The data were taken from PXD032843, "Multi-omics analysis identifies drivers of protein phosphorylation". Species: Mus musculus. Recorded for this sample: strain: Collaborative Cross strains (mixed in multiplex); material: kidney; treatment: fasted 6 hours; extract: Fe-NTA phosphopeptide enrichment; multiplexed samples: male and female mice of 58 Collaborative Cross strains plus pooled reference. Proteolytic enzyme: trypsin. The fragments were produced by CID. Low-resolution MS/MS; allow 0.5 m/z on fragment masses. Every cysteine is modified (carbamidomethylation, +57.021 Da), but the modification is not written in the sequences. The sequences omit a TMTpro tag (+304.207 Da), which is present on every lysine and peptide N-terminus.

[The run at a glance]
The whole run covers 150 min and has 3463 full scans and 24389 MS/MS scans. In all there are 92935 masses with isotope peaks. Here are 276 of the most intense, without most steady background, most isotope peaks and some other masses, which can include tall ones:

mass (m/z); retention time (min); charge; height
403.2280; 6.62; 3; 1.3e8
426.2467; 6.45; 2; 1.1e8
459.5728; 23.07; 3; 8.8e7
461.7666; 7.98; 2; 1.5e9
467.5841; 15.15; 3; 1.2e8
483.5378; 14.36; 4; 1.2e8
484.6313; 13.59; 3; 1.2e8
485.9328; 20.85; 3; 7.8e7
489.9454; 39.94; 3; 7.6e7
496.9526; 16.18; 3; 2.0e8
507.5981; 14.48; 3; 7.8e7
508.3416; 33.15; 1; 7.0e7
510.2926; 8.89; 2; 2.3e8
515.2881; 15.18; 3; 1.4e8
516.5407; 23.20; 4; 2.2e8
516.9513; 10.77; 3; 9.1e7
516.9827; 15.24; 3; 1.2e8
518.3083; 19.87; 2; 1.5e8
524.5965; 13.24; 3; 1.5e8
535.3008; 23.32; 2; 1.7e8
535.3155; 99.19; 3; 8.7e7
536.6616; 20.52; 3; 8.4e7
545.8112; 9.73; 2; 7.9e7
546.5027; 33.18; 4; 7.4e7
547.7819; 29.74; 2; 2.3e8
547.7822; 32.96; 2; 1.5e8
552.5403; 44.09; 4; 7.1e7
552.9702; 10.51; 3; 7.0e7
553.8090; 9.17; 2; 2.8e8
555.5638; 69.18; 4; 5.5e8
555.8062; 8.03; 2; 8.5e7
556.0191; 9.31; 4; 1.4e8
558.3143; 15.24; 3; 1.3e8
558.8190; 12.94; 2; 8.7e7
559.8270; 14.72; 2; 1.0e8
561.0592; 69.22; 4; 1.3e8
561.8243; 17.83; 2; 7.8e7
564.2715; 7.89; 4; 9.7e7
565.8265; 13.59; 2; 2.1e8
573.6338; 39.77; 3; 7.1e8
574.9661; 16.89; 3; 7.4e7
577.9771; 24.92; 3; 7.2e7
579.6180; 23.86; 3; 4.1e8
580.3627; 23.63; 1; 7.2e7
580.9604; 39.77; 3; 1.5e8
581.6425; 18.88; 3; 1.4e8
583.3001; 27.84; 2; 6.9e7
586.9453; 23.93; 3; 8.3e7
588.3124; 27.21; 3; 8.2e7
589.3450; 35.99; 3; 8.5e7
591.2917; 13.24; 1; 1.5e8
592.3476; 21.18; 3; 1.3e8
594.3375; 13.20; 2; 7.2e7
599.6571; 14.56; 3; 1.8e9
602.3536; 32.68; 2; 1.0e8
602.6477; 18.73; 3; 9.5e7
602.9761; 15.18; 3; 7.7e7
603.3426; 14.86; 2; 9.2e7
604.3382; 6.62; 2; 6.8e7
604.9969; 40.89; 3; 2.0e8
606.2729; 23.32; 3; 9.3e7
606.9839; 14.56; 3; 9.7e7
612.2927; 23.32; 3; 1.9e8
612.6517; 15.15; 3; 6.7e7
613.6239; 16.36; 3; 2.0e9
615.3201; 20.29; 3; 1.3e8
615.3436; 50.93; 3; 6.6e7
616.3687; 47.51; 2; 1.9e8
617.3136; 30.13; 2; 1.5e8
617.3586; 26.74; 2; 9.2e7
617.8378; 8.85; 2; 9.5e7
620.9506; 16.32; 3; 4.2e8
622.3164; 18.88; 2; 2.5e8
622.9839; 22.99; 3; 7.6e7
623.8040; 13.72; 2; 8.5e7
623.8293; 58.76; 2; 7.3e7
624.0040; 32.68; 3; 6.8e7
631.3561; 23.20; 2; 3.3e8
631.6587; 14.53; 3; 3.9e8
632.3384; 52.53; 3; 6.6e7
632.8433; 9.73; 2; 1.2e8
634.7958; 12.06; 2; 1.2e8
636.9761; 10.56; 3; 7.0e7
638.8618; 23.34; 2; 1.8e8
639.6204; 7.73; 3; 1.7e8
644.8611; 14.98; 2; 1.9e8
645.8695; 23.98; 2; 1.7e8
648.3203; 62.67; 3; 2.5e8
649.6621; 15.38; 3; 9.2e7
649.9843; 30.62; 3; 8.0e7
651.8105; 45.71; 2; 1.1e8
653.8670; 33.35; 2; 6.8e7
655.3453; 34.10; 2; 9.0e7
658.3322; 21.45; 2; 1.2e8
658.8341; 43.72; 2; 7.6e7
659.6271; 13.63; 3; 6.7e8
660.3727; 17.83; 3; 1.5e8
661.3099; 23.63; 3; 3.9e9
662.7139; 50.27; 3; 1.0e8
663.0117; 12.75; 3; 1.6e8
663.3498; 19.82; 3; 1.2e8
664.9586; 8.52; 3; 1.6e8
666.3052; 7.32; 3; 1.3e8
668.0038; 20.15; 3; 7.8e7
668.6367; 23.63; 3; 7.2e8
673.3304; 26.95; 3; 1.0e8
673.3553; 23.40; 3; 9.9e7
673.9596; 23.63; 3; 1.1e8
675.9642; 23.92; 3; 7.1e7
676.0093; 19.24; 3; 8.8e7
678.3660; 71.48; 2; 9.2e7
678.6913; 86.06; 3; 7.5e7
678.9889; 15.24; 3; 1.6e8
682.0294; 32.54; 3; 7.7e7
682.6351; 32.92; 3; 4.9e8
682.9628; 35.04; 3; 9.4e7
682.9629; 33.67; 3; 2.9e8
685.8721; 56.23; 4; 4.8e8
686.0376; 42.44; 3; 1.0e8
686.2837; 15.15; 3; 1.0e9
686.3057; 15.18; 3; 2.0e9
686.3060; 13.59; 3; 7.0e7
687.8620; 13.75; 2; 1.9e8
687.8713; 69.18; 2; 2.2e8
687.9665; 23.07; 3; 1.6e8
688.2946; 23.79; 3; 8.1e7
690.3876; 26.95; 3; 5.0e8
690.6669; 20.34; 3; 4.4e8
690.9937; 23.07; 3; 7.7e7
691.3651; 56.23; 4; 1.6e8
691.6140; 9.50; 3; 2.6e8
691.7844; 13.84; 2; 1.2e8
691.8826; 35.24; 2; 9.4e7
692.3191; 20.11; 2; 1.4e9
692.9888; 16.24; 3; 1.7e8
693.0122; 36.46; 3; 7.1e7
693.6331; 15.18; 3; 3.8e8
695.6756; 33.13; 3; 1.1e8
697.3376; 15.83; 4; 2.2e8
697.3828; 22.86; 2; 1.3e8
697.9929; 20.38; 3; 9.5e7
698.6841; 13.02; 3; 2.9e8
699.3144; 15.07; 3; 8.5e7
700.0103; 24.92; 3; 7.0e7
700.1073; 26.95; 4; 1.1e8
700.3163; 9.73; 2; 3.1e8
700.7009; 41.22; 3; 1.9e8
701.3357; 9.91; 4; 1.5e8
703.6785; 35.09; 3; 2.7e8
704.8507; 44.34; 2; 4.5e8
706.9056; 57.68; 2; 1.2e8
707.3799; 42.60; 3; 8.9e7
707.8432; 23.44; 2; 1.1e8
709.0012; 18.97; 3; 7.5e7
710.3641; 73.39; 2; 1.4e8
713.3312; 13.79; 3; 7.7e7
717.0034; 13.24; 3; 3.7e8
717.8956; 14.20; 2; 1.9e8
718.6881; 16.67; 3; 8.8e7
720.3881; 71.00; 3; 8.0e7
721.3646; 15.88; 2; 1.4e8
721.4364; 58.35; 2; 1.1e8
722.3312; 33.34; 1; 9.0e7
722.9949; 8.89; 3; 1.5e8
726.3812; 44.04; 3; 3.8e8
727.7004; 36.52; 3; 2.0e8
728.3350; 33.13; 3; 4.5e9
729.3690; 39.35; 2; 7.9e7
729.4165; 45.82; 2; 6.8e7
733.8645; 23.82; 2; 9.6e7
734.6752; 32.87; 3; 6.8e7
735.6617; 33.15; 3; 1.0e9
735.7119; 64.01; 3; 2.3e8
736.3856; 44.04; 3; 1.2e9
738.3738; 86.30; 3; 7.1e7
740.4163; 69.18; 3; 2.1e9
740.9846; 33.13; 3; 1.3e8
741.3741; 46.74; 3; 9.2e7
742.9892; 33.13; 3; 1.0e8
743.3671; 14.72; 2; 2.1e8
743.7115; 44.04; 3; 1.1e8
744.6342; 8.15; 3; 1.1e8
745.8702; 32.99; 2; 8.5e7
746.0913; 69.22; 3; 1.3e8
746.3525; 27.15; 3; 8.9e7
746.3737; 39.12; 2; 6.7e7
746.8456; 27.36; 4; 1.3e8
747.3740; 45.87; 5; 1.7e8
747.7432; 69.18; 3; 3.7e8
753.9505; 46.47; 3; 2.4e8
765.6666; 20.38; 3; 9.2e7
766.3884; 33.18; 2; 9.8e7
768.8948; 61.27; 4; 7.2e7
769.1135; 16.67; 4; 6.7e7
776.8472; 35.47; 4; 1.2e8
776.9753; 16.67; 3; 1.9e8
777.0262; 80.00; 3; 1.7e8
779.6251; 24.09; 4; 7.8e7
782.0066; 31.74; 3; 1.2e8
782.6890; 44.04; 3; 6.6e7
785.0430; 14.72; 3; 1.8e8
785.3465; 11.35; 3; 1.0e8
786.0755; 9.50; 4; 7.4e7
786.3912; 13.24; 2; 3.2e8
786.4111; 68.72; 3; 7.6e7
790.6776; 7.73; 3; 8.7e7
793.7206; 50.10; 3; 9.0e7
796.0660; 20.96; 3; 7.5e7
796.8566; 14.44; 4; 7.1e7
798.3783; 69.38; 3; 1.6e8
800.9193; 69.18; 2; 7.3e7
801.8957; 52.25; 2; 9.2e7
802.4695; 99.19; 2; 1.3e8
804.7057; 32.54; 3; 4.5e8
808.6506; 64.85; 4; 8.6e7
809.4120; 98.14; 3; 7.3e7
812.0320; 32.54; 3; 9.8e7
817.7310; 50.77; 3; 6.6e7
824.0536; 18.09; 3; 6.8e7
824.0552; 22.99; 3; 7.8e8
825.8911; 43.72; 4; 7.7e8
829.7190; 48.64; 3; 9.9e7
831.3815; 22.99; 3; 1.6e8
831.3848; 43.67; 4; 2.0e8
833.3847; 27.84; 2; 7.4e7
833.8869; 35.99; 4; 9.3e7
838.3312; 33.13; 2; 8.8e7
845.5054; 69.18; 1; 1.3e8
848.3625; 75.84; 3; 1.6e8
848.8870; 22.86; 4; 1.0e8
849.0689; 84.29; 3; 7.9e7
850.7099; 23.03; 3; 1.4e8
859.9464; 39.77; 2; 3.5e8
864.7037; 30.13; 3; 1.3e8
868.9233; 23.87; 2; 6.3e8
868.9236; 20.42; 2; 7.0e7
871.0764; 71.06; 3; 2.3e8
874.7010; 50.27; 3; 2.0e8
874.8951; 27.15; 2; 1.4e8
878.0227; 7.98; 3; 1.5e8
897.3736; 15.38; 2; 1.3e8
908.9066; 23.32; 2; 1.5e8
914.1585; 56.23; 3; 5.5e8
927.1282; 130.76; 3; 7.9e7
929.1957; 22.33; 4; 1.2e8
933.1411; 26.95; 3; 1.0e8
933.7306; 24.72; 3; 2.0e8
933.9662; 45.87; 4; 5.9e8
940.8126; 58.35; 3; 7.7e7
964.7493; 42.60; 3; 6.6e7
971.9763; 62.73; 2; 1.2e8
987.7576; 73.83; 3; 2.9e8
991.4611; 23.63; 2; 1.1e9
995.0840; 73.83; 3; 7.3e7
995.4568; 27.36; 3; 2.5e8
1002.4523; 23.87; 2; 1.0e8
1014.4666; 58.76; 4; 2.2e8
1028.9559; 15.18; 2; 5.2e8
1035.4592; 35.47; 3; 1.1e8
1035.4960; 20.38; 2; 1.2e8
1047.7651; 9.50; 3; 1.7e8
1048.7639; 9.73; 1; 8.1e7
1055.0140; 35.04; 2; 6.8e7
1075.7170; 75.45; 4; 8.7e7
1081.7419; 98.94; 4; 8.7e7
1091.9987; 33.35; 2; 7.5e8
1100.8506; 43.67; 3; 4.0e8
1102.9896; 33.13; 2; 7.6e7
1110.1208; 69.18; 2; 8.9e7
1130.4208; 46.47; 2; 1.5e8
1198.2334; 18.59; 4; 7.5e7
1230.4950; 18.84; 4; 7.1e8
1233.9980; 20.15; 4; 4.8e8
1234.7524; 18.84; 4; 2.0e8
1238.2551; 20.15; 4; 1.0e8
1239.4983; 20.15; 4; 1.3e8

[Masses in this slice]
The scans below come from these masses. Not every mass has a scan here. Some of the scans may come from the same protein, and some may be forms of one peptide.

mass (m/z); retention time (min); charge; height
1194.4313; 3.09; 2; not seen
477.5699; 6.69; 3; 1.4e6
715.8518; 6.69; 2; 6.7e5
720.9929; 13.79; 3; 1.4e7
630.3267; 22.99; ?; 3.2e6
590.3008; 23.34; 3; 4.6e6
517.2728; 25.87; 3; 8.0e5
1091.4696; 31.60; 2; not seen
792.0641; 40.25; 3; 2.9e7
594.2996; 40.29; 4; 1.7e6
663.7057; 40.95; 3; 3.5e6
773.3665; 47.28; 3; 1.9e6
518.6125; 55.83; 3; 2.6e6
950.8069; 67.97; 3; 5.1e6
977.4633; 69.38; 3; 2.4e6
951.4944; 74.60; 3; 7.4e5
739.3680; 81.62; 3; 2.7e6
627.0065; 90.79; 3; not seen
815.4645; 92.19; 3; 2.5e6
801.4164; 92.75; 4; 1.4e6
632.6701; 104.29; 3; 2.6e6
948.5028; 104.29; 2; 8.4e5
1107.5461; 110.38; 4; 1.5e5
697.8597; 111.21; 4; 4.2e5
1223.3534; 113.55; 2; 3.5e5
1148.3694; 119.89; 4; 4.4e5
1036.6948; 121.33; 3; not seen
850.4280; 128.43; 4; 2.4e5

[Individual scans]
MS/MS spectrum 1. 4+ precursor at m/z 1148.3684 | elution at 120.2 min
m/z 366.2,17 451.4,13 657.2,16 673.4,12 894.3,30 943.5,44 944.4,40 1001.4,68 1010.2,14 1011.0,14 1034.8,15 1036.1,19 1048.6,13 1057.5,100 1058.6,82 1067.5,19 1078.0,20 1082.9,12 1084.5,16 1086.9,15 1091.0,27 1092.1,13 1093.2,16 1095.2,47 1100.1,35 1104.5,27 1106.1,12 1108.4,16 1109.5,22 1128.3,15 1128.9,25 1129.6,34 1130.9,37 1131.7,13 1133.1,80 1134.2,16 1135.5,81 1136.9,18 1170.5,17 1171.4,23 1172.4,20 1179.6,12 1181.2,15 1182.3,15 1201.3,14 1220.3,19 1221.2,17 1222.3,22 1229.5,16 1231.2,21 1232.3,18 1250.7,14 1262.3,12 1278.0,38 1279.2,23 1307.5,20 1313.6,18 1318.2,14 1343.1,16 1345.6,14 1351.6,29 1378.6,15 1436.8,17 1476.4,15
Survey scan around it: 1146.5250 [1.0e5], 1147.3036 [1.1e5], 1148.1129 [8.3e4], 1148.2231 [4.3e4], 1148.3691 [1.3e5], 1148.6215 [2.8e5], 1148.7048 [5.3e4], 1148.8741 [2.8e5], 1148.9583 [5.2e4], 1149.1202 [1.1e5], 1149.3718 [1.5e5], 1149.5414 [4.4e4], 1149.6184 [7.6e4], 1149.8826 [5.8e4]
Assignment: unidentified

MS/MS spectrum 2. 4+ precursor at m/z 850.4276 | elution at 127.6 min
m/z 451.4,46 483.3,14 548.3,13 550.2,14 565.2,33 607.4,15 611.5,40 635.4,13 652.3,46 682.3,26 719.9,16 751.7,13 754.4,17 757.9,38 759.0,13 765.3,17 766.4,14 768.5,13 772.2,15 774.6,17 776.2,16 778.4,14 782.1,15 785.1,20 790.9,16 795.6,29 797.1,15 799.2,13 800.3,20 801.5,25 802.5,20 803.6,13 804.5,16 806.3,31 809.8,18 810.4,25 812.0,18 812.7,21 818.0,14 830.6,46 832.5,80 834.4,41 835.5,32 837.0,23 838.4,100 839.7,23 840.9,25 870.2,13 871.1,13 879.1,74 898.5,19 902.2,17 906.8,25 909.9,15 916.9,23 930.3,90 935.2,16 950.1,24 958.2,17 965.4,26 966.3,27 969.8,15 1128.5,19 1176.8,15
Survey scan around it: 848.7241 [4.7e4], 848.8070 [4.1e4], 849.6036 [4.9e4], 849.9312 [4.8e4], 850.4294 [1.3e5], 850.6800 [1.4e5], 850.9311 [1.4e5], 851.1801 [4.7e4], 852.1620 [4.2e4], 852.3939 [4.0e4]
Assignment: YVWLVYEQEQPLS(ph)CDEPILSNK
Confidence: 0.90
Lower-ranked matches: -
Protein: Phosphatidylethanolamine-binding protein 1 (Pebp1, P70296)
What each peak is: 451.4 -> y_1, 565.2 -> y_2, 652.3 -> y_3, 765.3 -> y_4, 830.6 -> y_11 2+, 879.1 -> y_12 2+, 965.4 -> b_5, 1128.5 -> b_6

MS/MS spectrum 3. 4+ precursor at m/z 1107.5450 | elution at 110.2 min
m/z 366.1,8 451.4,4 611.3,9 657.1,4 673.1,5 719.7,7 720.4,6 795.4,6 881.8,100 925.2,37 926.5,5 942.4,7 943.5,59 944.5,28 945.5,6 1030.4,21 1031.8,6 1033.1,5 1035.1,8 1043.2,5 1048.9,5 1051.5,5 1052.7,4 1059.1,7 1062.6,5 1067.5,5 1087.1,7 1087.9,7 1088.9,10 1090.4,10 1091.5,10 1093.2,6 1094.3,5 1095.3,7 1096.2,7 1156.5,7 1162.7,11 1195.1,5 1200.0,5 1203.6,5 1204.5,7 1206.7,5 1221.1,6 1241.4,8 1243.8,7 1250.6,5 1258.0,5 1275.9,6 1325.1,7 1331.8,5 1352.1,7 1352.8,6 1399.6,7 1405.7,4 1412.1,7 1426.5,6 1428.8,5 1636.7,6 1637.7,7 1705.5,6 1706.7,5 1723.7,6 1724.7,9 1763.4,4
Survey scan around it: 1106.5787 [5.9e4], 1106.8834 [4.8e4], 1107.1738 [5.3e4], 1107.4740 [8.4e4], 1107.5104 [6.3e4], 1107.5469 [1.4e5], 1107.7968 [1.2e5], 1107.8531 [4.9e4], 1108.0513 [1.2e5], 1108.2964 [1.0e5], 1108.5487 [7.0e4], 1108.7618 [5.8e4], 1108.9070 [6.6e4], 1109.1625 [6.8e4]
Assignment: APM(ox)PLLPS(ph)PPPPEPESSEDPISPPEPQDLSSSICK
Confidence: 0.75
Lower-ranked matches: APM(ox)PLLPSPPPPEPES(ph)SEDPISPPEPQDLSSSICK [0.05]; APM(ox)PLLPSPPPPEPESS(ph)EDPISPPEPQDLSSSICK [0.05]
Same sequence; the site is what is uncertain.
Protein: Methyl-CpG-binding protein 2 (Mecp2, Q9Z2D6)
What each peak is for the first candidate: 451.4 -> y_1, 611.3 -> y_2, 881.8 -> y_13 2+, 925.2 -> y_14 2+, 943.5 -> b_6, 944.5 -> b_6 iso1, 1030.4 -> y_16 2+, 1206.7 -> b_9-H3PO4, 1241.4 -> b_21-H3PO4 2+, 1352.1 -> y_22 2+, 1724.7 -> b_13

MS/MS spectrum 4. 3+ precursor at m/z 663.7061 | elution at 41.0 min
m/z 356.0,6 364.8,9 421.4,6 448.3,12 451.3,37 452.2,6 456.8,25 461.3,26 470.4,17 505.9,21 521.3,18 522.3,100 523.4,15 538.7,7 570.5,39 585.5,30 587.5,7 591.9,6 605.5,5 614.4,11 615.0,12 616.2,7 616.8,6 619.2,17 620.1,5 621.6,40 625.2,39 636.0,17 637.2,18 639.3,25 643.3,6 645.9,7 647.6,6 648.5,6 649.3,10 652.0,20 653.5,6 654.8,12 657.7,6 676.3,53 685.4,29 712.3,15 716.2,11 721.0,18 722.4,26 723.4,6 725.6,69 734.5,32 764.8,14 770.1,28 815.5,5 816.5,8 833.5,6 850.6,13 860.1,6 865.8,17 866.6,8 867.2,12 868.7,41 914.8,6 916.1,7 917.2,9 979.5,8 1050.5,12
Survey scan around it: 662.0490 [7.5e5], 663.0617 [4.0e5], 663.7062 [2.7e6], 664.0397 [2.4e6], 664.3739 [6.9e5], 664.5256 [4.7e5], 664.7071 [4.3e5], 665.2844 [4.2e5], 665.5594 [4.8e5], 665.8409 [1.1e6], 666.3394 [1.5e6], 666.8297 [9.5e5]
Assignment: RPS(ph)TIAEQTVAK
Confidence: 0.55
Lower-ranked matches: RPST(ph)IAEQTVAK [0.40]
Same sequence; the site is what is uncertain.
Protein: Serine/threonine-protein kinase SIK2 (Sik2, Q8CFH6)
What each peak is for the first candidate: 364.8 -> b_4-H3PO4 2+, 421.4 -> b_5-H3PO4 2+, 451.3 -> y_1, 452.2 -> y_1 iso1, 456.8 -> b_6-H3PO4 2+, 461.3 -> b_1, 470.4 -> b_5 2+, 505.9 -> b_6 2+, 521.3 -> b_7-H3PO4 2+, 522.3 -> y_2, 523.4 -> y_2 iso1, 570.5 -> b_7 2+, 585.5 -> b_8-H3PO4 2+, 621.6 -> y_3, 636.0 -> b_9-H3PO4 2+, 716.2 -> y_10 2+ or y_11-H3PO4 2+, 721.0 -> b_11-H3PO4 2+, 722.4 -> y_4, 723.4 -> y_4 iso1, 725.6 -> b_10-H2O 2+ or b_3, 734.5 -> b_10 2+, 764.8 -> y_11 2+, 770.1 -> b_11 2+, 833.5 -> y_5-NH3, 850.6 -> y_5, 979.5 -> y_6, 1050.5 -> y_7

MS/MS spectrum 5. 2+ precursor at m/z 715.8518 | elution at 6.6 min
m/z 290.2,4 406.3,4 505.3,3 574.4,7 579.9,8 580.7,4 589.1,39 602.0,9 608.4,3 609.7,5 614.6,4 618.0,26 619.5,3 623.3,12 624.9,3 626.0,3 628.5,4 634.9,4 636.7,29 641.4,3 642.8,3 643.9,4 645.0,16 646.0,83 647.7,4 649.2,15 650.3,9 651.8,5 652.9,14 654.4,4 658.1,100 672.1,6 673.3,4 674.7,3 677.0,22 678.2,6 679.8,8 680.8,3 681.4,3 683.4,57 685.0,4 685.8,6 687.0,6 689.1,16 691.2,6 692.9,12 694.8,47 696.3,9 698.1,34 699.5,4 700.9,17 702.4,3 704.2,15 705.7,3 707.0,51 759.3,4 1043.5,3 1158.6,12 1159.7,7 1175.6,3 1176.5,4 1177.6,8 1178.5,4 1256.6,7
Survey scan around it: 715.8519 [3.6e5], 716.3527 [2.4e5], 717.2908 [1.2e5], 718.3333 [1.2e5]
Assignment: TVS(ph)PSREDR
Confidence: 0.90
Lower-ranked matches: -
Protein: Acetyl-CoA carboxylase 2 (Acacb, E9Q4Z2)
What each peak is: 290.2 -> y_2, 406.3 -> b_1, 505.3 -> b_2, 574.4 -> b_3-H3PO4, 579.9 -> b_8-H3PO4 2+, 654.4 -> b_3-H2O, 707.0 -> prec-H2O 2+, 759.3 -> y_6, 1043.5 -> b_7-H3PO4, 1158.6 -> b_8-H3PO4, 1159.7 -> b_8-H3PO4 iso1, 1256.6 -> b_8

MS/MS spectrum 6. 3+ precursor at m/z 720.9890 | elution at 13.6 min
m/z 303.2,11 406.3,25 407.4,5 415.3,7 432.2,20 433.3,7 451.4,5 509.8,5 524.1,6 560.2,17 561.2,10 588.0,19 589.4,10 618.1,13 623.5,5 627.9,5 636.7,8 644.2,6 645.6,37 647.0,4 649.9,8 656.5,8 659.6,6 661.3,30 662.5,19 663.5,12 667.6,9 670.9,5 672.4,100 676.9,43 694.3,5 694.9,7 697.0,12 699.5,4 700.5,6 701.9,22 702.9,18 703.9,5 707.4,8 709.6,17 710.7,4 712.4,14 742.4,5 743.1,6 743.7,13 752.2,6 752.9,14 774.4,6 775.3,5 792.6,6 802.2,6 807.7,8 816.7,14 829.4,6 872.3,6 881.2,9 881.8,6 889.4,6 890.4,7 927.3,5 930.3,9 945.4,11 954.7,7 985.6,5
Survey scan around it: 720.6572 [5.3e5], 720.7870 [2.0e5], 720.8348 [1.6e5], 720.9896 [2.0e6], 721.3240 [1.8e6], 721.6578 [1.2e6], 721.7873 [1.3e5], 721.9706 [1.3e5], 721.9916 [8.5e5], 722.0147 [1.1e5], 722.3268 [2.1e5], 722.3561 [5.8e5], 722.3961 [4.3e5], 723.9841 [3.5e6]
Assignment: TPS(ph)QEGCQDLTQEQR
Confidence: 0.50
Lower-ranked matches: T(ph)PSQEGCQDLTQEQR [0.45]
Same sequence; the site is what is uncertain.
Protein: Peroxisomal ATPase PEX1 (Pex1, Q5BL07)
What each peak is for the first candidate: 303.2 -> y_2, 406.3 -> b_1, 407.4 -> b_1 iso1, 432.2 -> y_3, 433.3 -> y_3 iso1, 560.2 -> y_4, 588.0 -> b_8-H3PO4 2+, 589.4 -> y_9 2+, 618.1 -> y_10 2+, 636.7 -> b_8 2+, 645.6 -> b_9-H3PO4 2+, 661.3 -> y_5, 694.3 -> b_9 2+, 701.9 -> b_10-H3PO4 2+, 774.4 -> y_6, 816.7 -> b_12-H3PO4 2+, 881.2 -> b_13-H3PO4 2+, 889.4 -> y_7, 927.3 -> b_5

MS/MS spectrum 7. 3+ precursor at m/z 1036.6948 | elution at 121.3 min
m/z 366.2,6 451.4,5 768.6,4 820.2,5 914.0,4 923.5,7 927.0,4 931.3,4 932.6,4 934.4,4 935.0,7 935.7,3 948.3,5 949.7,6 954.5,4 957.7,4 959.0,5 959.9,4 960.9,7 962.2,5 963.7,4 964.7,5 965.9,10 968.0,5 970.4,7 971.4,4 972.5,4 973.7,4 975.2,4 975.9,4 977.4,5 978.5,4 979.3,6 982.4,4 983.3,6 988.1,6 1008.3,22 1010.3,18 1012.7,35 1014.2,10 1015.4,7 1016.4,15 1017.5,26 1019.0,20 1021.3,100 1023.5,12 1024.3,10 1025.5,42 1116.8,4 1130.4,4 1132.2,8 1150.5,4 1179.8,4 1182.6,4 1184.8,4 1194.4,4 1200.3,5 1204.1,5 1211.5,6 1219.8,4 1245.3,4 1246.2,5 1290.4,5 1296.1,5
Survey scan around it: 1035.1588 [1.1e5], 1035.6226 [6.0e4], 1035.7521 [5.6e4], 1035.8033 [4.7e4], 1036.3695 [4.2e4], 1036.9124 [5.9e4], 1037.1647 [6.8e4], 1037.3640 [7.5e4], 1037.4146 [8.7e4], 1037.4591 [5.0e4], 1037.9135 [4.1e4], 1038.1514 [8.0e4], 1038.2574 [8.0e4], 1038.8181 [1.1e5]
Assignment: none found

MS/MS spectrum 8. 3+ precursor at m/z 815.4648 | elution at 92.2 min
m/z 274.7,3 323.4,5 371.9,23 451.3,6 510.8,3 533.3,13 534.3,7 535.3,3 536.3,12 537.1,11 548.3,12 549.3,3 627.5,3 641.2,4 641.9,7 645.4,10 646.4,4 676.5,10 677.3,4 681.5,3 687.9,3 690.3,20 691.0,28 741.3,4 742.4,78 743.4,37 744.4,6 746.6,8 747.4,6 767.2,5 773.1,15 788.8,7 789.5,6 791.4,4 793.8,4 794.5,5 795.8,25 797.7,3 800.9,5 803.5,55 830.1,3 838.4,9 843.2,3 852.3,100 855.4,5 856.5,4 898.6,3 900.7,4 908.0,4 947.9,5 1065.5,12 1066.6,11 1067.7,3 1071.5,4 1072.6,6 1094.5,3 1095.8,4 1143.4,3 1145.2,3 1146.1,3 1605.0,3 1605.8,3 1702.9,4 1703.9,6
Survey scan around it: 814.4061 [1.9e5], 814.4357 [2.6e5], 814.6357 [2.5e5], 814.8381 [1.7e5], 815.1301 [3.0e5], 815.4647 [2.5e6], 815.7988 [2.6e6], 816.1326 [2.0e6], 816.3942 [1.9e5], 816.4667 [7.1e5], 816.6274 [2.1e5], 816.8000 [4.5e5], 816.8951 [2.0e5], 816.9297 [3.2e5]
Assignment: LDERPSS(ph)PIPLLPPPK
Confidence: 0.80
Lower-ranked matches: LDERPS(ph)SPIPLLPPPK [0.15]
Same sequence; the site is what is uncertain.
Protein: Histone-lysine N-methyltransferase SETD1A (Setd1a, E9PYH6)
What each peak is for the first candidate: 274.7 -> y_2 2+, 323.4 -> y_3 2+, 371.9 -> y_4 2+, 451.3 -> y_1, 533.3 -> b_2, 536.3 -> b_7-H3PO4 2+, 548.3 -> y_2, 549.3 -> y_2 iso1, 627.5 -> y_3-H2O, 645.4 -> y_3, 646.4 -> y_3 iso1, 676.5 -> y_15 3+, 690.3 -> b_9 2+ or b_10-H3PO4 2+, 742.4 -> y_4, 743.4 -> y_4 iso1, 746.6 -> b_11-H3PO4 2+, 795.8 -> b_11 2+, 803.5 -> b_12-H3PO4 2+, 852.3 -> b_12 2+, 1065.5 -> y_7, 1071.5 -> b_7-H3PO4, 1605.0 -> b_12-H3PO4, 1605.8 -> b_12-H3PO4 iso1, 1702.9 -> b_12

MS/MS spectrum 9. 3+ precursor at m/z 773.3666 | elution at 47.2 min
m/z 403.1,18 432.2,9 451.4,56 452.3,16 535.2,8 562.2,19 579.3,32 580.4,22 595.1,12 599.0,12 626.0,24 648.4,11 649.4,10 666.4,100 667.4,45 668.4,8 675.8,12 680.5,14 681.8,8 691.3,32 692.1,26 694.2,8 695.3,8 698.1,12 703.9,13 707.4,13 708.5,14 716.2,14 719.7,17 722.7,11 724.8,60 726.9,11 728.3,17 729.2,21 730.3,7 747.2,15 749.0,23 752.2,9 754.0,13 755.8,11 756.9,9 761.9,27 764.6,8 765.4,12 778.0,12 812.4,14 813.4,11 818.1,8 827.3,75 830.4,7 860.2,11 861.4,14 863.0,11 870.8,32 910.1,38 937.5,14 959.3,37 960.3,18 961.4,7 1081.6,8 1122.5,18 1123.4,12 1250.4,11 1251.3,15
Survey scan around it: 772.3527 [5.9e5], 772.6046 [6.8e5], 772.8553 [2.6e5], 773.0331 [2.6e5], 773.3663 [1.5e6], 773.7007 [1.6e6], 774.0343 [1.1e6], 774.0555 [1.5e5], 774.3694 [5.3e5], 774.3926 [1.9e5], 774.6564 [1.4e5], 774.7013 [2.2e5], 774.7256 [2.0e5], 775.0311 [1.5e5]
Assignment: SGDS(ph)EVYQMGDVSQK
Confidence: 0.75
Lower-ranked matches: S(ph)GDSEVYQMGDVSQK [0.25]
Same sequence; the site is what is uncertain.
Protein: Single-stranded DNA-binding protein, mitochondrial (Ssbp1, Q9CYR0)
What each peak is for the first candidate: 451.4 -> y_1, 452.3 -> y_1 iso1, 535.2 -> y_7 2+, 562.2 -> b_7 2+ or y_2-NH3, 579.3 -> y_2, 599.0 -> y_8 2+, 626.0 -> b_8 2+, 648.4 -> y_3-H2O, 666.4 -> y_3, 667.4 -> y_3 iso1, 680.5 -> y_9 2+, 691.3 -> b_9 2+, 719.7 -> b_10 2+, 728.3 -> b_11-H3PO4 2+, 765.4 -> y_4, 818.1 -> b_12-H2O 2+, 827.3 -> b_12 2+, 860.2 -> b_5, 861.4 -> b_6-H3PO4 or b_13-H2O 2+, 870.8 -> b_13 2+, 937.5 -> y_6, 959.3 -> b_6, 960.3 -> b_6 iso1, 1122.5 -> b_7, 1123.4 -> b_7 iso1, 1250.4 -> b_8

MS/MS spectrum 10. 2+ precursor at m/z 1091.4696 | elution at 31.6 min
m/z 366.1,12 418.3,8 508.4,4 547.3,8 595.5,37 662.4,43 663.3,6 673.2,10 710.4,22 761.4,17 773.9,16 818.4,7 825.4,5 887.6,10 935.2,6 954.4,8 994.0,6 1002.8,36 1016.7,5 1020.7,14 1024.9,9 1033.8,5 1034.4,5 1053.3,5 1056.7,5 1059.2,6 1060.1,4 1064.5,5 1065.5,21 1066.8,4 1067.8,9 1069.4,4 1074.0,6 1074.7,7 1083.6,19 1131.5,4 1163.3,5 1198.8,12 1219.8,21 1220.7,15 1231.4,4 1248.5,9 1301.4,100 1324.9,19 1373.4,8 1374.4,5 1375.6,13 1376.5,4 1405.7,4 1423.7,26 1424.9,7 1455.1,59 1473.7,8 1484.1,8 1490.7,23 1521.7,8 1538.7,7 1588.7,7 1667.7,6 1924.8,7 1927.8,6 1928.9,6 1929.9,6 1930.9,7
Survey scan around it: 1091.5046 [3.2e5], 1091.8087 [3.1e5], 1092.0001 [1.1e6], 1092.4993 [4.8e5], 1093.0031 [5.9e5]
Assignment: no peptide assigned

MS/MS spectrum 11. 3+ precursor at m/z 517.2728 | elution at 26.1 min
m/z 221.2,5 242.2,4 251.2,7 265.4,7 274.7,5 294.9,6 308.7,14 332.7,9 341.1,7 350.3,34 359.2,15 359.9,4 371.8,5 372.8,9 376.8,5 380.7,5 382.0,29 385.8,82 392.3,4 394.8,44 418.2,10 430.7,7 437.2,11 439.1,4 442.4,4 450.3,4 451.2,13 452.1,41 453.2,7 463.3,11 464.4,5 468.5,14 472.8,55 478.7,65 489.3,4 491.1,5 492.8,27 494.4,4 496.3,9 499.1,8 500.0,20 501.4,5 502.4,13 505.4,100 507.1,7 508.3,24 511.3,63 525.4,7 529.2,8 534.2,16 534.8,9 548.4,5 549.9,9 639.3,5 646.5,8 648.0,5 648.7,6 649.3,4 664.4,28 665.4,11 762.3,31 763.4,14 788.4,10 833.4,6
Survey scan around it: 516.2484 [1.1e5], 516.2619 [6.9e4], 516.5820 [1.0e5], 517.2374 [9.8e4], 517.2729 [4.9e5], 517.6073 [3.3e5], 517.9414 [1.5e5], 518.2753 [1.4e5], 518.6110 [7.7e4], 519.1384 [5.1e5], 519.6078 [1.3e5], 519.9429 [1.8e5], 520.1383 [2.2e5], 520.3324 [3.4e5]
Assignment: SHSTAPLS(ph)PLR
Confidence: 0.99
Lower-ranked matches: -
Protein: Rap guanine nucleotide exchange factor 3 (Rapgef3, Q8VCC8)
What each peak is: 308.7 -> b_3 2+, 359.2 -> b_4 2+, 372.8 -> y_6-H2O 2+, 382.0 -> y_6 2+, 385.8 -> b_5-H2O 2+, 392.3 -> b_1, 394.8 -> b_5 2+, 500.0 -> b_7 2+, 501.4 -> a_2, 502.4 -> y_9-H2O 2+, 529.2 -> b_2, 534.2 -> y_4-H2O or b_8-H3PO4 2+, 639.3 -> b_10-H3PO4 2+, 664.4 -> y_6-H3PO4, 762.3 -> y_6, 763.4 -> y_6 iso1, 788.4 -> b_5, 833.4 -> y_7

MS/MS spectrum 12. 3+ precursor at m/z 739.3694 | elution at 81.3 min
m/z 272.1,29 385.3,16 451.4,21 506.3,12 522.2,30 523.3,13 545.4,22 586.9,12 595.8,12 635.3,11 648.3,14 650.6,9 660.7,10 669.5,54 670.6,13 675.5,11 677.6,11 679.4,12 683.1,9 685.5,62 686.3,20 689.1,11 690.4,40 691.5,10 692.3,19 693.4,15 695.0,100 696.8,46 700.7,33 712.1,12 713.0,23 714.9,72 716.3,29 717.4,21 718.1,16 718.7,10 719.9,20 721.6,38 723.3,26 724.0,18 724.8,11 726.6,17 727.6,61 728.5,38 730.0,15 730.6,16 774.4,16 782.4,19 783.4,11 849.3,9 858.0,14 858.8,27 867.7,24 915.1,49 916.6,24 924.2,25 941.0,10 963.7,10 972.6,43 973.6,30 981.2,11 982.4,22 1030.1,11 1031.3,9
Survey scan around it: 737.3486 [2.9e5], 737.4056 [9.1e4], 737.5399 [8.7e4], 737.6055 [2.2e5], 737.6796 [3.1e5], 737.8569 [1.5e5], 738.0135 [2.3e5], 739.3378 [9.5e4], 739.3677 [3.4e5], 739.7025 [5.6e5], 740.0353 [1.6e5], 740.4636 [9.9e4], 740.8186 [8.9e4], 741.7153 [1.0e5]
Assignment: LSSTSS(ph)EETQLFHIPR
Confidence: 0.65
Lower-ranked matches: LSSTS(ph)SEETQLFHIPR [0.25]
Same sequence; the site is what is uncertain.
Protein: Prominin-2 (Prom2, Q3UUY6)
What each peak is for the first candidate: 272.1 -> y_2, 385.3 -> y_3, 506.3 -> y_8 2+, 522.2 -> y_4, 523.3 -> y_4 iso1, 635.3 -> y_10 2+, 669.5 -> y_5, 670.6 -> y_5 iso1, 675.5 -> b_4-H2O, 718.1 -> b_10 2+, 718.7 -> y_11 2+, 774.4 -> b_11 2+, 782.4 -> y_6, 783.4 -> y_6 iso1, 867.7 -> b_13-H3PO4 2+, 916.6 -> b_13 2+, 924.2 -> b_14-H3PO4 2+, 972.6 -> b_15-H3PO4 2+

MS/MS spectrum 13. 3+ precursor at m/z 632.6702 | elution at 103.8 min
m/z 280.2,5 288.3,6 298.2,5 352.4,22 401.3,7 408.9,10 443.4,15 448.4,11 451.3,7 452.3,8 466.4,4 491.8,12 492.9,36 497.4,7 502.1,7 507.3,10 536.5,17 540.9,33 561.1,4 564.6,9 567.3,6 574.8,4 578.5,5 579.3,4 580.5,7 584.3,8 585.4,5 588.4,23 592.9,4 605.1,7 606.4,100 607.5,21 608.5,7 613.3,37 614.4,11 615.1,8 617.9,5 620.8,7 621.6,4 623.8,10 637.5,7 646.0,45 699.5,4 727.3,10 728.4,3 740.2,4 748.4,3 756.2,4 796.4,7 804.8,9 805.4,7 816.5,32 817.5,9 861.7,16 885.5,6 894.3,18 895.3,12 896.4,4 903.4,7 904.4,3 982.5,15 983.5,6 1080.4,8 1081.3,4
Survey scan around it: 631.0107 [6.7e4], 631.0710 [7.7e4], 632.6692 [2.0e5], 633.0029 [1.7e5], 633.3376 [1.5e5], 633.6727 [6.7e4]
Assignment: MAVPISVS(ph)NPDLLR
Confidence: 0.99
Lower-ranked matches: -
Protein: Acetyl-CoA carboxylase 2 (Acacb, E9Q4Z2)
What each peak is: 288.3 -> y_2, 352.4 -> b_4 2+, 401.3 -> y_3, 408.9 -> b_5 2+, 452.3 -> b_6 2+, 491.8 -> y_9-H3PO4 2+, 492.9 -> b_7-H2O 2+, 497.4 -> y_8 2+, 507.3 -> b_2, 536.5 -> b_8-H3PO4 2+, 540.9 -> y_9 2+, 588.4 -> y_10-H2O 2+ or b_3-H2O, 606.4 -> b_3, 607.5 -> b_3 iso1, 613.3 -> y_5, 614.4 -> y_5 iso1, 646.0 -> y_11 2+, 699.5 -> b_11-H3PO4 2+, 727.3 -> y_6, 728.4 -> y_6 iso1, 748.4 -> b_11 2+, 804.8 -> b_12 2+, 816.5 -> b_5, 817.5 -> b_5 iso1, 861.7 -> b_13 2+, 885.5 -> b_6-H2O, 894.3 -> y_7, 895.3 -> y_7 iso1, 903.4 -> b_6, 904.4 -> b_6 iso1, 982.5 -> y_9-H3PO4, 983.5 -> y_9-H3PO4 iso1, 1080.4 -> y_9, 1081.3 -> y_9 iso1

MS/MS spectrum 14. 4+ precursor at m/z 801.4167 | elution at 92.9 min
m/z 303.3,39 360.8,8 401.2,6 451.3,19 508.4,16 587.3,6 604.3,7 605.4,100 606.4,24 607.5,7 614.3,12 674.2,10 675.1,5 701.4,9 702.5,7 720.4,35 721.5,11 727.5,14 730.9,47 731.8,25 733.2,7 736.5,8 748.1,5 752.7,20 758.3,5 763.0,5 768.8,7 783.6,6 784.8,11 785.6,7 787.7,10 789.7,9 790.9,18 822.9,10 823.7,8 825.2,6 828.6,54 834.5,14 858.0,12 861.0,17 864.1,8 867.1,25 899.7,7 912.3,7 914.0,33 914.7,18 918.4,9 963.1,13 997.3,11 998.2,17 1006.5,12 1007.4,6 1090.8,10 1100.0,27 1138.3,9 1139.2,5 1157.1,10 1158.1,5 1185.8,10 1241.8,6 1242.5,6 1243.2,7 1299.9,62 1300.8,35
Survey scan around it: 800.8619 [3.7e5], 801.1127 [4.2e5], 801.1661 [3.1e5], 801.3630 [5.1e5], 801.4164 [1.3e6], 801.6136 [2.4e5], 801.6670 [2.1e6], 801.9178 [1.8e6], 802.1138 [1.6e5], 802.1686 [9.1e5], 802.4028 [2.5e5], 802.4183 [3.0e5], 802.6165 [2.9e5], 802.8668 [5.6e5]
Assignment: VLTPTQVM(ox)NRPSS(ph)ISWDGLDPGK
Confidence: 0.60
Lower-ranked matches: VLTPTQVM(ox)NRPS(ph)SISWDGLDPGK [0.25]; VLTPTQVM(ox)NRPSSIS(ph)WDGLDPGK [0.05]
Same sequence; the site is what is uncertain.
Protein: Phosphatidylethanolamine-binding protein 1 (Pebp1, P70296)
What each peak is for the first candidate: 303.3 -> y_3 2+, 360.8 -> y_4 2+, 451.3 -> y_1, 508.4 -> y_2, 605.4 -> y_3, 606.4 -> y_3 iso1, 720.4 -> y_4, 721.5 -> y_4 iso1, 730.9 -> b_10 2+ or y_11-H3PO4 2+, 822.9 -> b_12 2+ or y_13-H3PO4 2+, 914.0 -> b_14-H3PO4 2+, 963.1 -> b_14 2+, 1006.5 -> b_15 2+, 1090.8 -> b_16-H2O 2+, 1100.0 -> b_16 2+, 1157.1 -> b_17 2+, 1185.8 -> b_18 2+, 1299.9 -> b_20 2+

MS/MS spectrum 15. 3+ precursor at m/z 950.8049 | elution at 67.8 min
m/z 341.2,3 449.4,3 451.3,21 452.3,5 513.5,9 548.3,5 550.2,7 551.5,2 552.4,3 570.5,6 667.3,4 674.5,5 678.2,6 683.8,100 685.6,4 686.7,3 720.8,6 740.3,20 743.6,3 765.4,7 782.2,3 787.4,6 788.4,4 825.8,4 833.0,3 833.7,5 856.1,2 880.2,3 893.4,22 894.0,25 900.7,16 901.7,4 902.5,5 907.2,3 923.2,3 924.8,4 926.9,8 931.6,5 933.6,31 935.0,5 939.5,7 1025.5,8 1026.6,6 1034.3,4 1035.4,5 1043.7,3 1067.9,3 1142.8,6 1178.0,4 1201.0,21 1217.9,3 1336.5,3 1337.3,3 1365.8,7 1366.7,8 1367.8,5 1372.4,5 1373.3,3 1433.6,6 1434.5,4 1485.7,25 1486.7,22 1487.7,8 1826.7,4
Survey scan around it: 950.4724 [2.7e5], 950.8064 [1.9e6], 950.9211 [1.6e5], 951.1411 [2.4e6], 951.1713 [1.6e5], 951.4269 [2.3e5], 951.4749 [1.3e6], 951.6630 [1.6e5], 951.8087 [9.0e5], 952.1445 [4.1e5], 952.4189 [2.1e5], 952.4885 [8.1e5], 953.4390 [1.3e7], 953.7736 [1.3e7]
Assignment: GSPGALSS(ph)DSELPENPYSQVK
Confidence: 0.40
Lower-ranked matches: GSPGALS(ph)SDSELPENPYSQVK [0.40]; GSPGALSSDS(ph)ELPENPYSQVK [0.20]
Same sequence; the site is what is uncertain.
Protein: Cingulin (Cgn, P59242)
What each peak is for the first candidate: 451.3 -> y_1, 452.3 -> y_1 iso1, 513.5 -> y_6 2+, 550.2 -> y_2, 683.8 -> y_9 2+, 740.3 -> y_10 2+, 765.4 -> y_4, 787.4 -> b_6, 1025.5 -> y_6, 1026.6 -> y_6 iso1, 1043.7 -> b_17 2+, 1201.0 -> b_20 2+, 1365.8 -> y_9, 1372.4 -> b_11, 1373.3 -> b_11 iso1, 1485.7 -> b_12, 1486.7 -> b_12 iso1

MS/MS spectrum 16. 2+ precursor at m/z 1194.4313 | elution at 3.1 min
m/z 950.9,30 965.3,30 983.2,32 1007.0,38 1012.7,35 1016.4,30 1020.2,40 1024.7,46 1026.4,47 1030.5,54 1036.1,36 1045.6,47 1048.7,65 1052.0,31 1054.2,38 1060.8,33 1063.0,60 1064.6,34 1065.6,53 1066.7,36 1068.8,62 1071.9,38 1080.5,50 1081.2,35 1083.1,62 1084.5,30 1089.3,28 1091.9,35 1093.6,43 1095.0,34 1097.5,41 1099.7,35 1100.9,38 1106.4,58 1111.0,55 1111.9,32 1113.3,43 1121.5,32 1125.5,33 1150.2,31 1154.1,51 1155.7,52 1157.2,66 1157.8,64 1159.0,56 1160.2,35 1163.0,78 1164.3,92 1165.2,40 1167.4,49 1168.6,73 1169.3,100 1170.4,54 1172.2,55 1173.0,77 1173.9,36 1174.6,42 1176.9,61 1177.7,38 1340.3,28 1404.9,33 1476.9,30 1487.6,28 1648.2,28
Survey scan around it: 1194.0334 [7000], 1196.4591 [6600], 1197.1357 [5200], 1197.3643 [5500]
Assignment: unidentified

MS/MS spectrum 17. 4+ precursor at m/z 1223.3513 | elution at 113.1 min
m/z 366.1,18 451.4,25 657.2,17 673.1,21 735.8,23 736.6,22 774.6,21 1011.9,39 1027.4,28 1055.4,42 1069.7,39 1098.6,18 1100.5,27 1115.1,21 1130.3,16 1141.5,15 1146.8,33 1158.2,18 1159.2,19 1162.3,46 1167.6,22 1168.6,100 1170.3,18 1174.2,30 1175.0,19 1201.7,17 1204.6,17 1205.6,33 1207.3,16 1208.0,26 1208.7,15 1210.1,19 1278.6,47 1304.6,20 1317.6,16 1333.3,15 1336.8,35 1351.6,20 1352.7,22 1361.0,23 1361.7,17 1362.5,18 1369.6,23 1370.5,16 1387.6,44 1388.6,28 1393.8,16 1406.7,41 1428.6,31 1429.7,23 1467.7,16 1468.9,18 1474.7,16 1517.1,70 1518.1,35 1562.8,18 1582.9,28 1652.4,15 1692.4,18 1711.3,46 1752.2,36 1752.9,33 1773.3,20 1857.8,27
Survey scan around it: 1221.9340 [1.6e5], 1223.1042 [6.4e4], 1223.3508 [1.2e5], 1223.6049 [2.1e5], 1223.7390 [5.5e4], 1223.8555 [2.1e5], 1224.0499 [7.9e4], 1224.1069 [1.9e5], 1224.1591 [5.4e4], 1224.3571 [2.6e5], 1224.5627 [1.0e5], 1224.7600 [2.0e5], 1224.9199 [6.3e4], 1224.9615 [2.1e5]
Assignment: SSS(ph)PTNSLTQPIEMPTLSSS(ph)PTEERPTVGPGQQDNPLLK selected as M+1
Confidence: 0.25
Lower-ranked matches: SS(ph)SPTNSLTQPIEMPTLSSS(ph)PTEERPTVGPGQQDNPLLK selected as M+1 [0.05]; SSS(ph)PTNSLTQPIEMPTLSSSPTEERPT(ph)VGPGQQDNPLLK selected as M+1 [0.05]; SSS(ph)PTNSLTQPIEMPTLSS(ph)SPTEERPTVGPGQQDNPLLK selected as M+1 [0.05]
Same sequence; the site is what is uncertain.
Protein: Lysine-specific demethylase 3B (Kdm3b, Q6ZPY7), if the peptide is right
What each peak is for the first candidate: 451.4 -> y_1, 735.8 -> y_11 2+, 774.6 -> y_4, 1011.9 -> y_25 3+, 1027.4 -> b_7-H2O or y_16 2+, 1055.4 -> y_26 3+, 1098.6 -> y_27 3+, 1141.5 -> b_8-NH3, 1168.6 -> y_29 3+, 1317.6 -> y_21 2+, 1361.0 -> y_22 2+, 1369.6 -> b_10-H2O, 1370.5 -> b_10-H2O iso1, 1387.6 -> b_10, 1388.6 -> b_10 iso1, 1474.7 -> b_24-H2O 2+, 1517.1 -> y_25 2+, 1752.2 -> y_29 2+, 1857.8 -> b_14

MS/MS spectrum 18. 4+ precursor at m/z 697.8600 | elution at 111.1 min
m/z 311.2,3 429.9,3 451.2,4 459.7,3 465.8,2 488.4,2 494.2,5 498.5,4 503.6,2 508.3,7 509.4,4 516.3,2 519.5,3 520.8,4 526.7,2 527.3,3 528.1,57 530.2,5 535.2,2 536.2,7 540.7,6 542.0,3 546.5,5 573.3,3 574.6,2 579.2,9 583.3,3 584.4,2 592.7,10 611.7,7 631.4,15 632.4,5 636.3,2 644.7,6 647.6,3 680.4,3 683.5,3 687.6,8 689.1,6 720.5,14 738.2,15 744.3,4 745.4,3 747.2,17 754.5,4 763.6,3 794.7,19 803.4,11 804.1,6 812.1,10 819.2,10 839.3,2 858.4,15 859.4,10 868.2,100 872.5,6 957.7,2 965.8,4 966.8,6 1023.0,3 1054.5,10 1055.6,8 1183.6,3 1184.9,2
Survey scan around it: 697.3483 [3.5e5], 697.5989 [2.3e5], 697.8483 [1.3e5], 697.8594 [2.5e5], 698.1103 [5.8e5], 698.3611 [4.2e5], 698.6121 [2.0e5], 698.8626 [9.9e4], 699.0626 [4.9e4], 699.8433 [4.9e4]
Assignment: SSS(ph)APNVHINTIEPVNIDDLIR
Confidence: 0.30
Lower-ranked matches: SSSAPNVHINT(ph)IEPVNIDDLIR [0.25]; SS(ph)SAPNVHINTIEPVNIDDLIR [0.15]; S(ph)SSAPNVHINTIEPVNIDDLIR [0.15]
Same sequence; the site is what is uncertain.
Protein: Serine/threonine-protein kinase B-raf (Braf, P28028)
What each peak is for the first candidate: 451.2 -> a_2, 516.3 -> y_4, 528.1 -> y_9 2+, 592.7 -> y_10 2+, 631.4 -> y_5, 632.4 -> y_5 iso1, 744.3 -> y_6, 747.2 -> b_11 2+ or y_13-H2O 2+, 754.5 -> b_12-H3PO4 2+, 794.7 -> b_12-H2O 2+ or b_12-NH3 2+, 803.4 -> b_12 2+, 819.2 -> b_13-H3PO4 2+, 858.4 -> y_7, 859.4 -> y_7 iso1, 868.2 -> b_13 2+, 1023.0 -> b_16 2+, 1054.5 -> y_9, 1055.6 -> y_9 iso1, 1183.6 -> y_10

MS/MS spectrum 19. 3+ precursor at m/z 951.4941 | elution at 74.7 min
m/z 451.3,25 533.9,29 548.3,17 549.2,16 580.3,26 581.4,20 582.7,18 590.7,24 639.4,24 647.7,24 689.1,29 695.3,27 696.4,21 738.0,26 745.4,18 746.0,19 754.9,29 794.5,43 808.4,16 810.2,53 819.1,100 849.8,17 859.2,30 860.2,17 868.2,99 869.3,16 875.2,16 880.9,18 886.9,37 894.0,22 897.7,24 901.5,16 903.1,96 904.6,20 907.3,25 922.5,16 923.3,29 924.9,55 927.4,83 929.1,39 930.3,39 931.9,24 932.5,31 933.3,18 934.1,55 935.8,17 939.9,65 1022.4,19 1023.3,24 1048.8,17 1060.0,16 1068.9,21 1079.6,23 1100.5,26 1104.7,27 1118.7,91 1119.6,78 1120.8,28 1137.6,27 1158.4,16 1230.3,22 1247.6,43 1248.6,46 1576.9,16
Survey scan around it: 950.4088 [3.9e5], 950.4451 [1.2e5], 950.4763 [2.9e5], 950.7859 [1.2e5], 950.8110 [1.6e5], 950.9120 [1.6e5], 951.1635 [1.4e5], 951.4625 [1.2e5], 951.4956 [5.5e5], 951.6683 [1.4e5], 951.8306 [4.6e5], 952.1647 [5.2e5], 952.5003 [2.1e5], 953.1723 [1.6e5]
Assignment: SS(ph)SAPNVHINTIEPVNIDEK
Confidence: 0.35
Lower-ranked matches: SSS(ph)APNVHINTIEPVNIDEK [0.35]; S(ph)SSAPNVHINTIEPVNIDEK [0.30]
Same sequence; the site is what is uncertain.
Protein: a variant or close relative of Serine/threonine-protein kinase B-raf (Braf, P28028)
What each peak is for the first candidate: 451.3 -> y_1, 533.9 -> b_8-H3PO4 2+, 548.3 -> b_3-H3PO4, 580.3 -> y_2, 582.7 -> b_8 2+, 639.4 -> b_9 2+, 647.7 -> b_10-H3PO4 2+, 695.3 -> y_3, 738.0 -> b_11-H2O 2+, 794.5 -> b_12-H2O 2+, 808.4 -> y_4, 819.1 -> b_13-H3PO4 2+, 868.2 -> b_13 2+, 904.6 -> y_5-H2O or y_13-H2O 2+, 922.5 -> y_5, 1023.3 -> b_16 2+, 1068.9 -> y_16 2+, 1079.6 -> b_17 2+, 1118.7 -> y_7, 1119.6 -> y_7 iso1, 1247.6 -> y_8

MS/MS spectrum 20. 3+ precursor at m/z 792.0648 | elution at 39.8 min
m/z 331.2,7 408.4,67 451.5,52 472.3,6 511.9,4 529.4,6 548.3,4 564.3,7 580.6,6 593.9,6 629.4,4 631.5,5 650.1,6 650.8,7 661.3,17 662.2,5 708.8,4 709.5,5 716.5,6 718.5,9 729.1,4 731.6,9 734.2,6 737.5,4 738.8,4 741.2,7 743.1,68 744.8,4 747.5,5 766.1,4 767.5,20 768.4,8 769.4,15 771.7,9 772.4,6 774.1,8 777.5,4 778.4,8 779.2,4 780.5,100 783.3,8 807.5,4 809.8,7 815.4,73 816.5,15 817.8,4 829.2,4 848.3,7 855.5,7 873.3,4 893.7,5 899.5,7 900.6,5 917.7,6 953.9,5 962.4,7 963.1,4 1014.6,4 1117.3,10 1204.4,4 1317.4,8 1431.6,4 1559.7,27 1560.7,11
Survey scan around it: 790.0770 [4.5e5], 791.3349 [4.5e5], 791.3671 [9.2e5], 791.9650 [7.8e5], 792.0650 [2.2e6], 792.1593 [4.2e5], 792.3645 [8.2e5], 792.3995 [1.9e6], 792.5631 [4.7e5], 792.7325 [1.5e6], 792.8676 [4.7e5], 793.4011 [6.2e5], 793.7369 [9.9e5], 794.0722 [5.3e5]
Assignment: SQS(ph)GEDESLNQPGPIK
Confidence: 0.90
Lower-ranked matches: S(ph)QSGEDESLNQPGPIK [0.05]
Same sequence; the site is what is uncertain.
Protein: Peroxisomal ATPase PEX1 (Pex1, Q5BL07)
What each peak is for the first candidate: 331.2 -> y_3 2+, 408.4 -> y_5 2+, 451.5 -> y_1, 472.3 -> y_6 2+, 529.4 -> y_7 2+, 564.3 -> y_2, 629.4 -> y_9 2+, 661.3 -> y_3, 662.2 -> y_3 iso1, 718.5 -> y_4, 731.6 -> b_11-H3PO4 2+, 771.7 -> b_11-H2O 2+ or b_11-NH3 2+, 780.5 -> b_11 2+, 815.4 -> y_5, 816.5 -> y_5 iso1, 848.3 -> b_13-H2O 2+, 873.3 -> b_5, 962.4 -> b_15 2+, 1117.3 -> b_7, 1204.4 -> b_8, 1317.4 -> b_9, 1431.6 -> b_10, 1559.7 -> b_11, 1560.7 -> b_11 iso1

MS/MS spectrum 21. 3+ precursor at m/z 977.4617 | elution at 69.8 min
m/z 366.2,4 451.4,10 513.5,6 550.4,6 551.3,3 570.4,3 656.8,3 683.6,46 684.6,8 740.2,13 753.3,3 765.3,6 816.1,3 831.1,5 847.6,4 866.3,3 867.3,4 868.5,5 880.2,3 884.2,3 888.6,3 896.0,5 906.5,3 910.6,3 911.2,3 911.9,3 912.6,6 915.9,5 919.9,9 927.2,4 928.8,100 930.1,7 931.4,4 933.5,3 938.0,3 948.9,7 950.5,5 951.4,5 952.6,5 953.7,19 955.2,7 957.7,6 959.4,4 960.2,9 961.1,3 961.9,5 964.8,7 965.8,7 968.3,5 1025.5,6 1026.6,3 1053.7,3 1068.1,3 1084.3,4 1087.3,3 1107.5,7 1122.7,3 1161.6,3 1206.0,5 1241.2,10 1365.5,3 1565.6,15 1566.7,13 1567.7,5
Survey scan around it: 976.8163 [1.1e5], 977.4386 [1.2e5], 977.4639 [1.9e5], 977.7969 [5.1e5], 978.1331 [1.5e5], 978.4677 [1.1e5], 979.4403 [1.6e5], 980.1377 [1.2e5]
Assignment: GSPGALS(ph)SDS(ph)ELPENPYSQVK
Confidence: 0.25
Lower-ranked matches: GSPGALSS(ph)DS(ph)ELPENPYSQVK [0.20]; GS(ph)PGALS(ph)SDSELPENPYSQVK [0.20]; GSPGALS(ph)S(ph)DSELPENPYSQVK [0.15]
Same sequence; the site is what is uncertain.
Protein: Cingulin (Cgn, P59242), if the peptide is right
What each peak is for the first candidate: 451.4 -> y_1, 550.4 -> y_2, 683.6 -> y_9 2+, 740.2 -> y_10 2+, 910.6 -> y_5-H2O, 928.8 -> y_5, 953.7 -> b_15 2+, 1025.5 -> y_6, 1026.6 -> y_6 iso1, 1122.7 -> y_7-NH3, 1565.6 -> b_12, 1566.7 -> b_12 iso1

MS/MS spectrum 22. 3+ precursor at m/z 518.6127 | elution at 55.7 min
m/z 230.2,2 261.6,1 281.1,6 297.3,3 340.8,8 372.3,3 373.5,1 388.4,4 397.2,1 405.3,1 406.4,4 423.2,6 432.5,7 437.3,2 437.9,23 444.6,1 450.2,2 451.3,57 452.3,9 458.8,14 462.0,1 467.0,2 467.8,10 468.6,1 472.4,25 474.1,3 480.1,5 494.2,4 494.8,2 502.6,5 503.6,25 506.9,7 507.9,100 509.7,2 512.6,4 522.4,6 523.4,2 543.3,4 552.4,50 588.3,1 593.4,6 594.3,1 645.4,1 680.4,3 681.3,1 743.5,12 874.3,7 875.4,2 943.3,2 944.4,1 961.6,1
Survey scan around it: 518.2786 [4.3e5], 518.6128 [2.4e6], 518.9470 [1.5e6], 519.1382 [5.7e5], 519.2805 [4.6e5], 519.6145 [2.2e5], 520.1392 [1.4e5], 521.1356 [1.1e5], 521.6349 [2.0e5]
Assignment: LS(ph)SAMSAAK
Confidence: 0.65
Lower-ranked matches: LSS(ph)AMSAAK [0.35]
Same sequence; the site is what is uncertain.
Protein: Malate dehydrogenase, cytoplasmic (Mdh1, P14152)
What each peak is for the first candidate: 297.3 -> y_3 2+, 340.8 -> y_4 2+, 372.3 -> b_4 2+, 406.4 -> y_5 2+, 437.9 -> b_5 2+, 451.3 -> y_1, 452.3 -> y_1 iso1, 467.8 -> b_7-H3PO4 2+, 472.4 -> b_6-H2O 2+, 503.6 -> b_8-H3PO4 2+, 507.9 -> b_7-H2O 2+, 512.6 -> prec-H2O 3+, 522.4 -> y_2, 523.4 -> y_2 iso1, 543.3 -> b_8-H2O 2+, 552.4 -> b_8 2+, 593.4 -> y_3, 594.3 -> y_3 iso1, 645.4 -> b_4-H3PO4, 680.4 -> y_4, 681.3 -> y_4 iso1, 743.5 -> b_4, 874.3 -> b_5, 875.4 -> b_5 iso1, 943.3 -> b_6-H2O, 944.4 -> b_6-H2O iso1

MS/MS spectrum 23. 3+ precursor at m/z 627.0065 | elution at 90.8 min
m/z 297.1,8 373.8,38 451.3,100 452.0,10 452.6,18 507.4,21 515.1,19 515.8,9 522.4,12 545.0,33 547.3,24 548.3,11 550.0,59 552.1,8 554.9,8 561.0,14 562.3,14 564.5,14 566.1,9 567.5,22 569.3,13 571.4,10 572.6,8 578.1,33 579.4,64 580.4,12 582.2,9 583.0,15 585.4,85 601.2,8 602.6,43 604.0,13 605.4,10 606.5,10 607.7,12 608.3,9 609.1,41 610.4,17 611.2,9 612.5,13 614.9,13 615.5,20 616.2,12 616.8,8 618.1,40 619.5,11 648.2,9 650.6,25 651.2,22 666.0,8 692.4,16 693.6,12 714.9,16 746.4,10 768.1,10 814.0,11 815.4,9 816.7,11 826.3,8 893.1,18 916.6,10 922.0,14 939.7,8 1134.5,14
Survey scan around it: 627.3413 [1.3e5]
Assignment: SSEDLLS(ph)ALQK
Confidence: 0.45
Lower-ranked matches: SS(ph)EDLLSALQK [0.10]
Same sequence; the site is what is uncertain.
Protein: Unconventional myosin-VI (Myo6, Q64331), if the peptide is right
What each peak is for the first candidate: 451.3 -> y_1, 522.4 -> y_6 2+, 550.0 -> b_7-H2O 2+, 562.3 -> y_2-NH3, 579.4 -> y_2, 585.4 -> b_8-H2O 2+, 608.3 -> b_3, 666.0 -> b_10-H3PO4 2+, 692.4 -> y_3, 714.9 -> b_10 2+, 746.4 -> y_4-NH3

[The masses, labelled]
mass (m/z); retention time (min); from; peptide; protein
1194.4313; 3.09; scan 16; not assigned; -
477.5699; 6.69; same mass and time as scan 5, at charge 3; TVS(ph)PSREDR; Acacb
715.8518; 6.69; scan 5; TVS(ph)PSREDR; Acacb
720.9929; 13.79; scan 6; TPS(ph)QEGCQDLTQEQR (site uncertain); Pex1
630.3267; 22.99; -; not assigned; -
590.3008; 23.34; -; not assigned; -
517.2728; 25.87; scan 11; SHSTAPLS(ph)PLR; Rapgef3
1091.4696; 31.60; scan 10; not assigned; -
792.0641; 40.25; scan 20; SQS(ph)GEDESLNQPGPIK (site uncertain); Pex1
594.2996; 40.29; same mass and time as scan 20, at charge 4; SQS(ph)GEDESLNQPGPIK (site uncertain); Pex1
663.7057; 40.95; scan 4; RPS(ph)TIAEQTVAK (site uncertain); Sik2
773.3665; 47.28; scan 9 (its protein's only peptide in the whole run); SGDS(ph)EVYQMGDVSQK (site uncertain); Ssbp1 (rests on one peptide)
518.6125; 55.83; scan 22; LS(ph)SAMSAAK (site uncertain); Mdh1
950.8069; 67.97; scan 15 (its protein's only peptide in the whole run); GSPGALSS(ph)DSELPENPYSQVK (site uncertain); Cgn (rests on one peptide)
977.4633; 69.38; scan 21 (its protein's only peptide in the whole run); GSPGALS(ph)SDS(ph)ELPENPYSQVK (only a guess); Cgn, if the peptide is right (rests on one peptide)
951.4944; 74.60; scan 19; SS(ph)SAPNVHINTIEPVNIDEK (site uncertain); a variant or close relative of Braf
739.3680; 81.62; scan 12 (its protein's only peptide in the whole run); LSSTSS(ph)EETQLFHIPR (site uncertain); Prom2 (rests on one peptide)
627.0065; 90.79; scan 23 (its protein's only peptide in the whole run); SSEDLLS(ph)ALQK (only a guess); Myo6, if the peptide is right (rests on one peptide)
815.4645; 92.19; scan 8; LDERPSS(ph)PIPLLPPPK (site uncertain); Setd1a
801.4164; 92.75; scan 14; VLTPTQVM(ox)NRPSS(ph)ISWDGLDPGK (site uncertain); Pebp1
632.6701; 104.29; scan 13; MAVPISVS(ph)NPDLLR; Acacb
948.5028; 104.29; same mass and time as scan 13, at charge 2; MAVPISVS(ph)NPDLLR; Acacb
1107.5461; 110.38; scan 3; APM(ox)PLLPS(ph)PPPPEPESSEDPISPPEPQDLSSSICK (site uncertain); Mecp2
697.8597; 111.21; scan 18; SSS(ph)APNVHINTIEPVNIDDLIR (site uncertain); Braf
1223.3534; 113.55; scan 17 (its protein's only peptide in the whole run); SSS(ph)PTNSLTQPIEMPTLSSS(ph)PTEERPTVGPGQQDNPLLK selected as M+1 (only a guess); Kdm3b, if the peptide is right (rests on one peptide)
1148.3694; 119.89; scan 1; not assigned; -
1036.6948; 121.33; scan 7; not assigned; -
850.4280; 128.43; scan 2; YVWLVYEQEQPLS(ph)CDEPILSNK; Pebp1

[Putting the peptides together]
- Scans 2 and 14: 2 peptides of Phosphatidylethanolamine-binding protein 1 (Pebp1, P70296). These scans cover residues 40-62 and 120-141 of its 187 residues.
- Scans 5 and 13: 2 peptides of Acetyl-CoA carboxylase 2 (Acacb, E9Q4Z2). These scans cover residues 134-142 and 1325-1338 of its 2448 residues.
- Scans 6 and 20: 2 peptides of Peroxisomal ATPase PEX1 (Pex1, Q5BL07). These scans cover residues 1180-1194 and 1210-1225 of its 1284 residues.
- Scans 18 and 19: 2 peptides of Serine/threonine-protein kinase B-raf (Braf, P28028) or of its close relatives.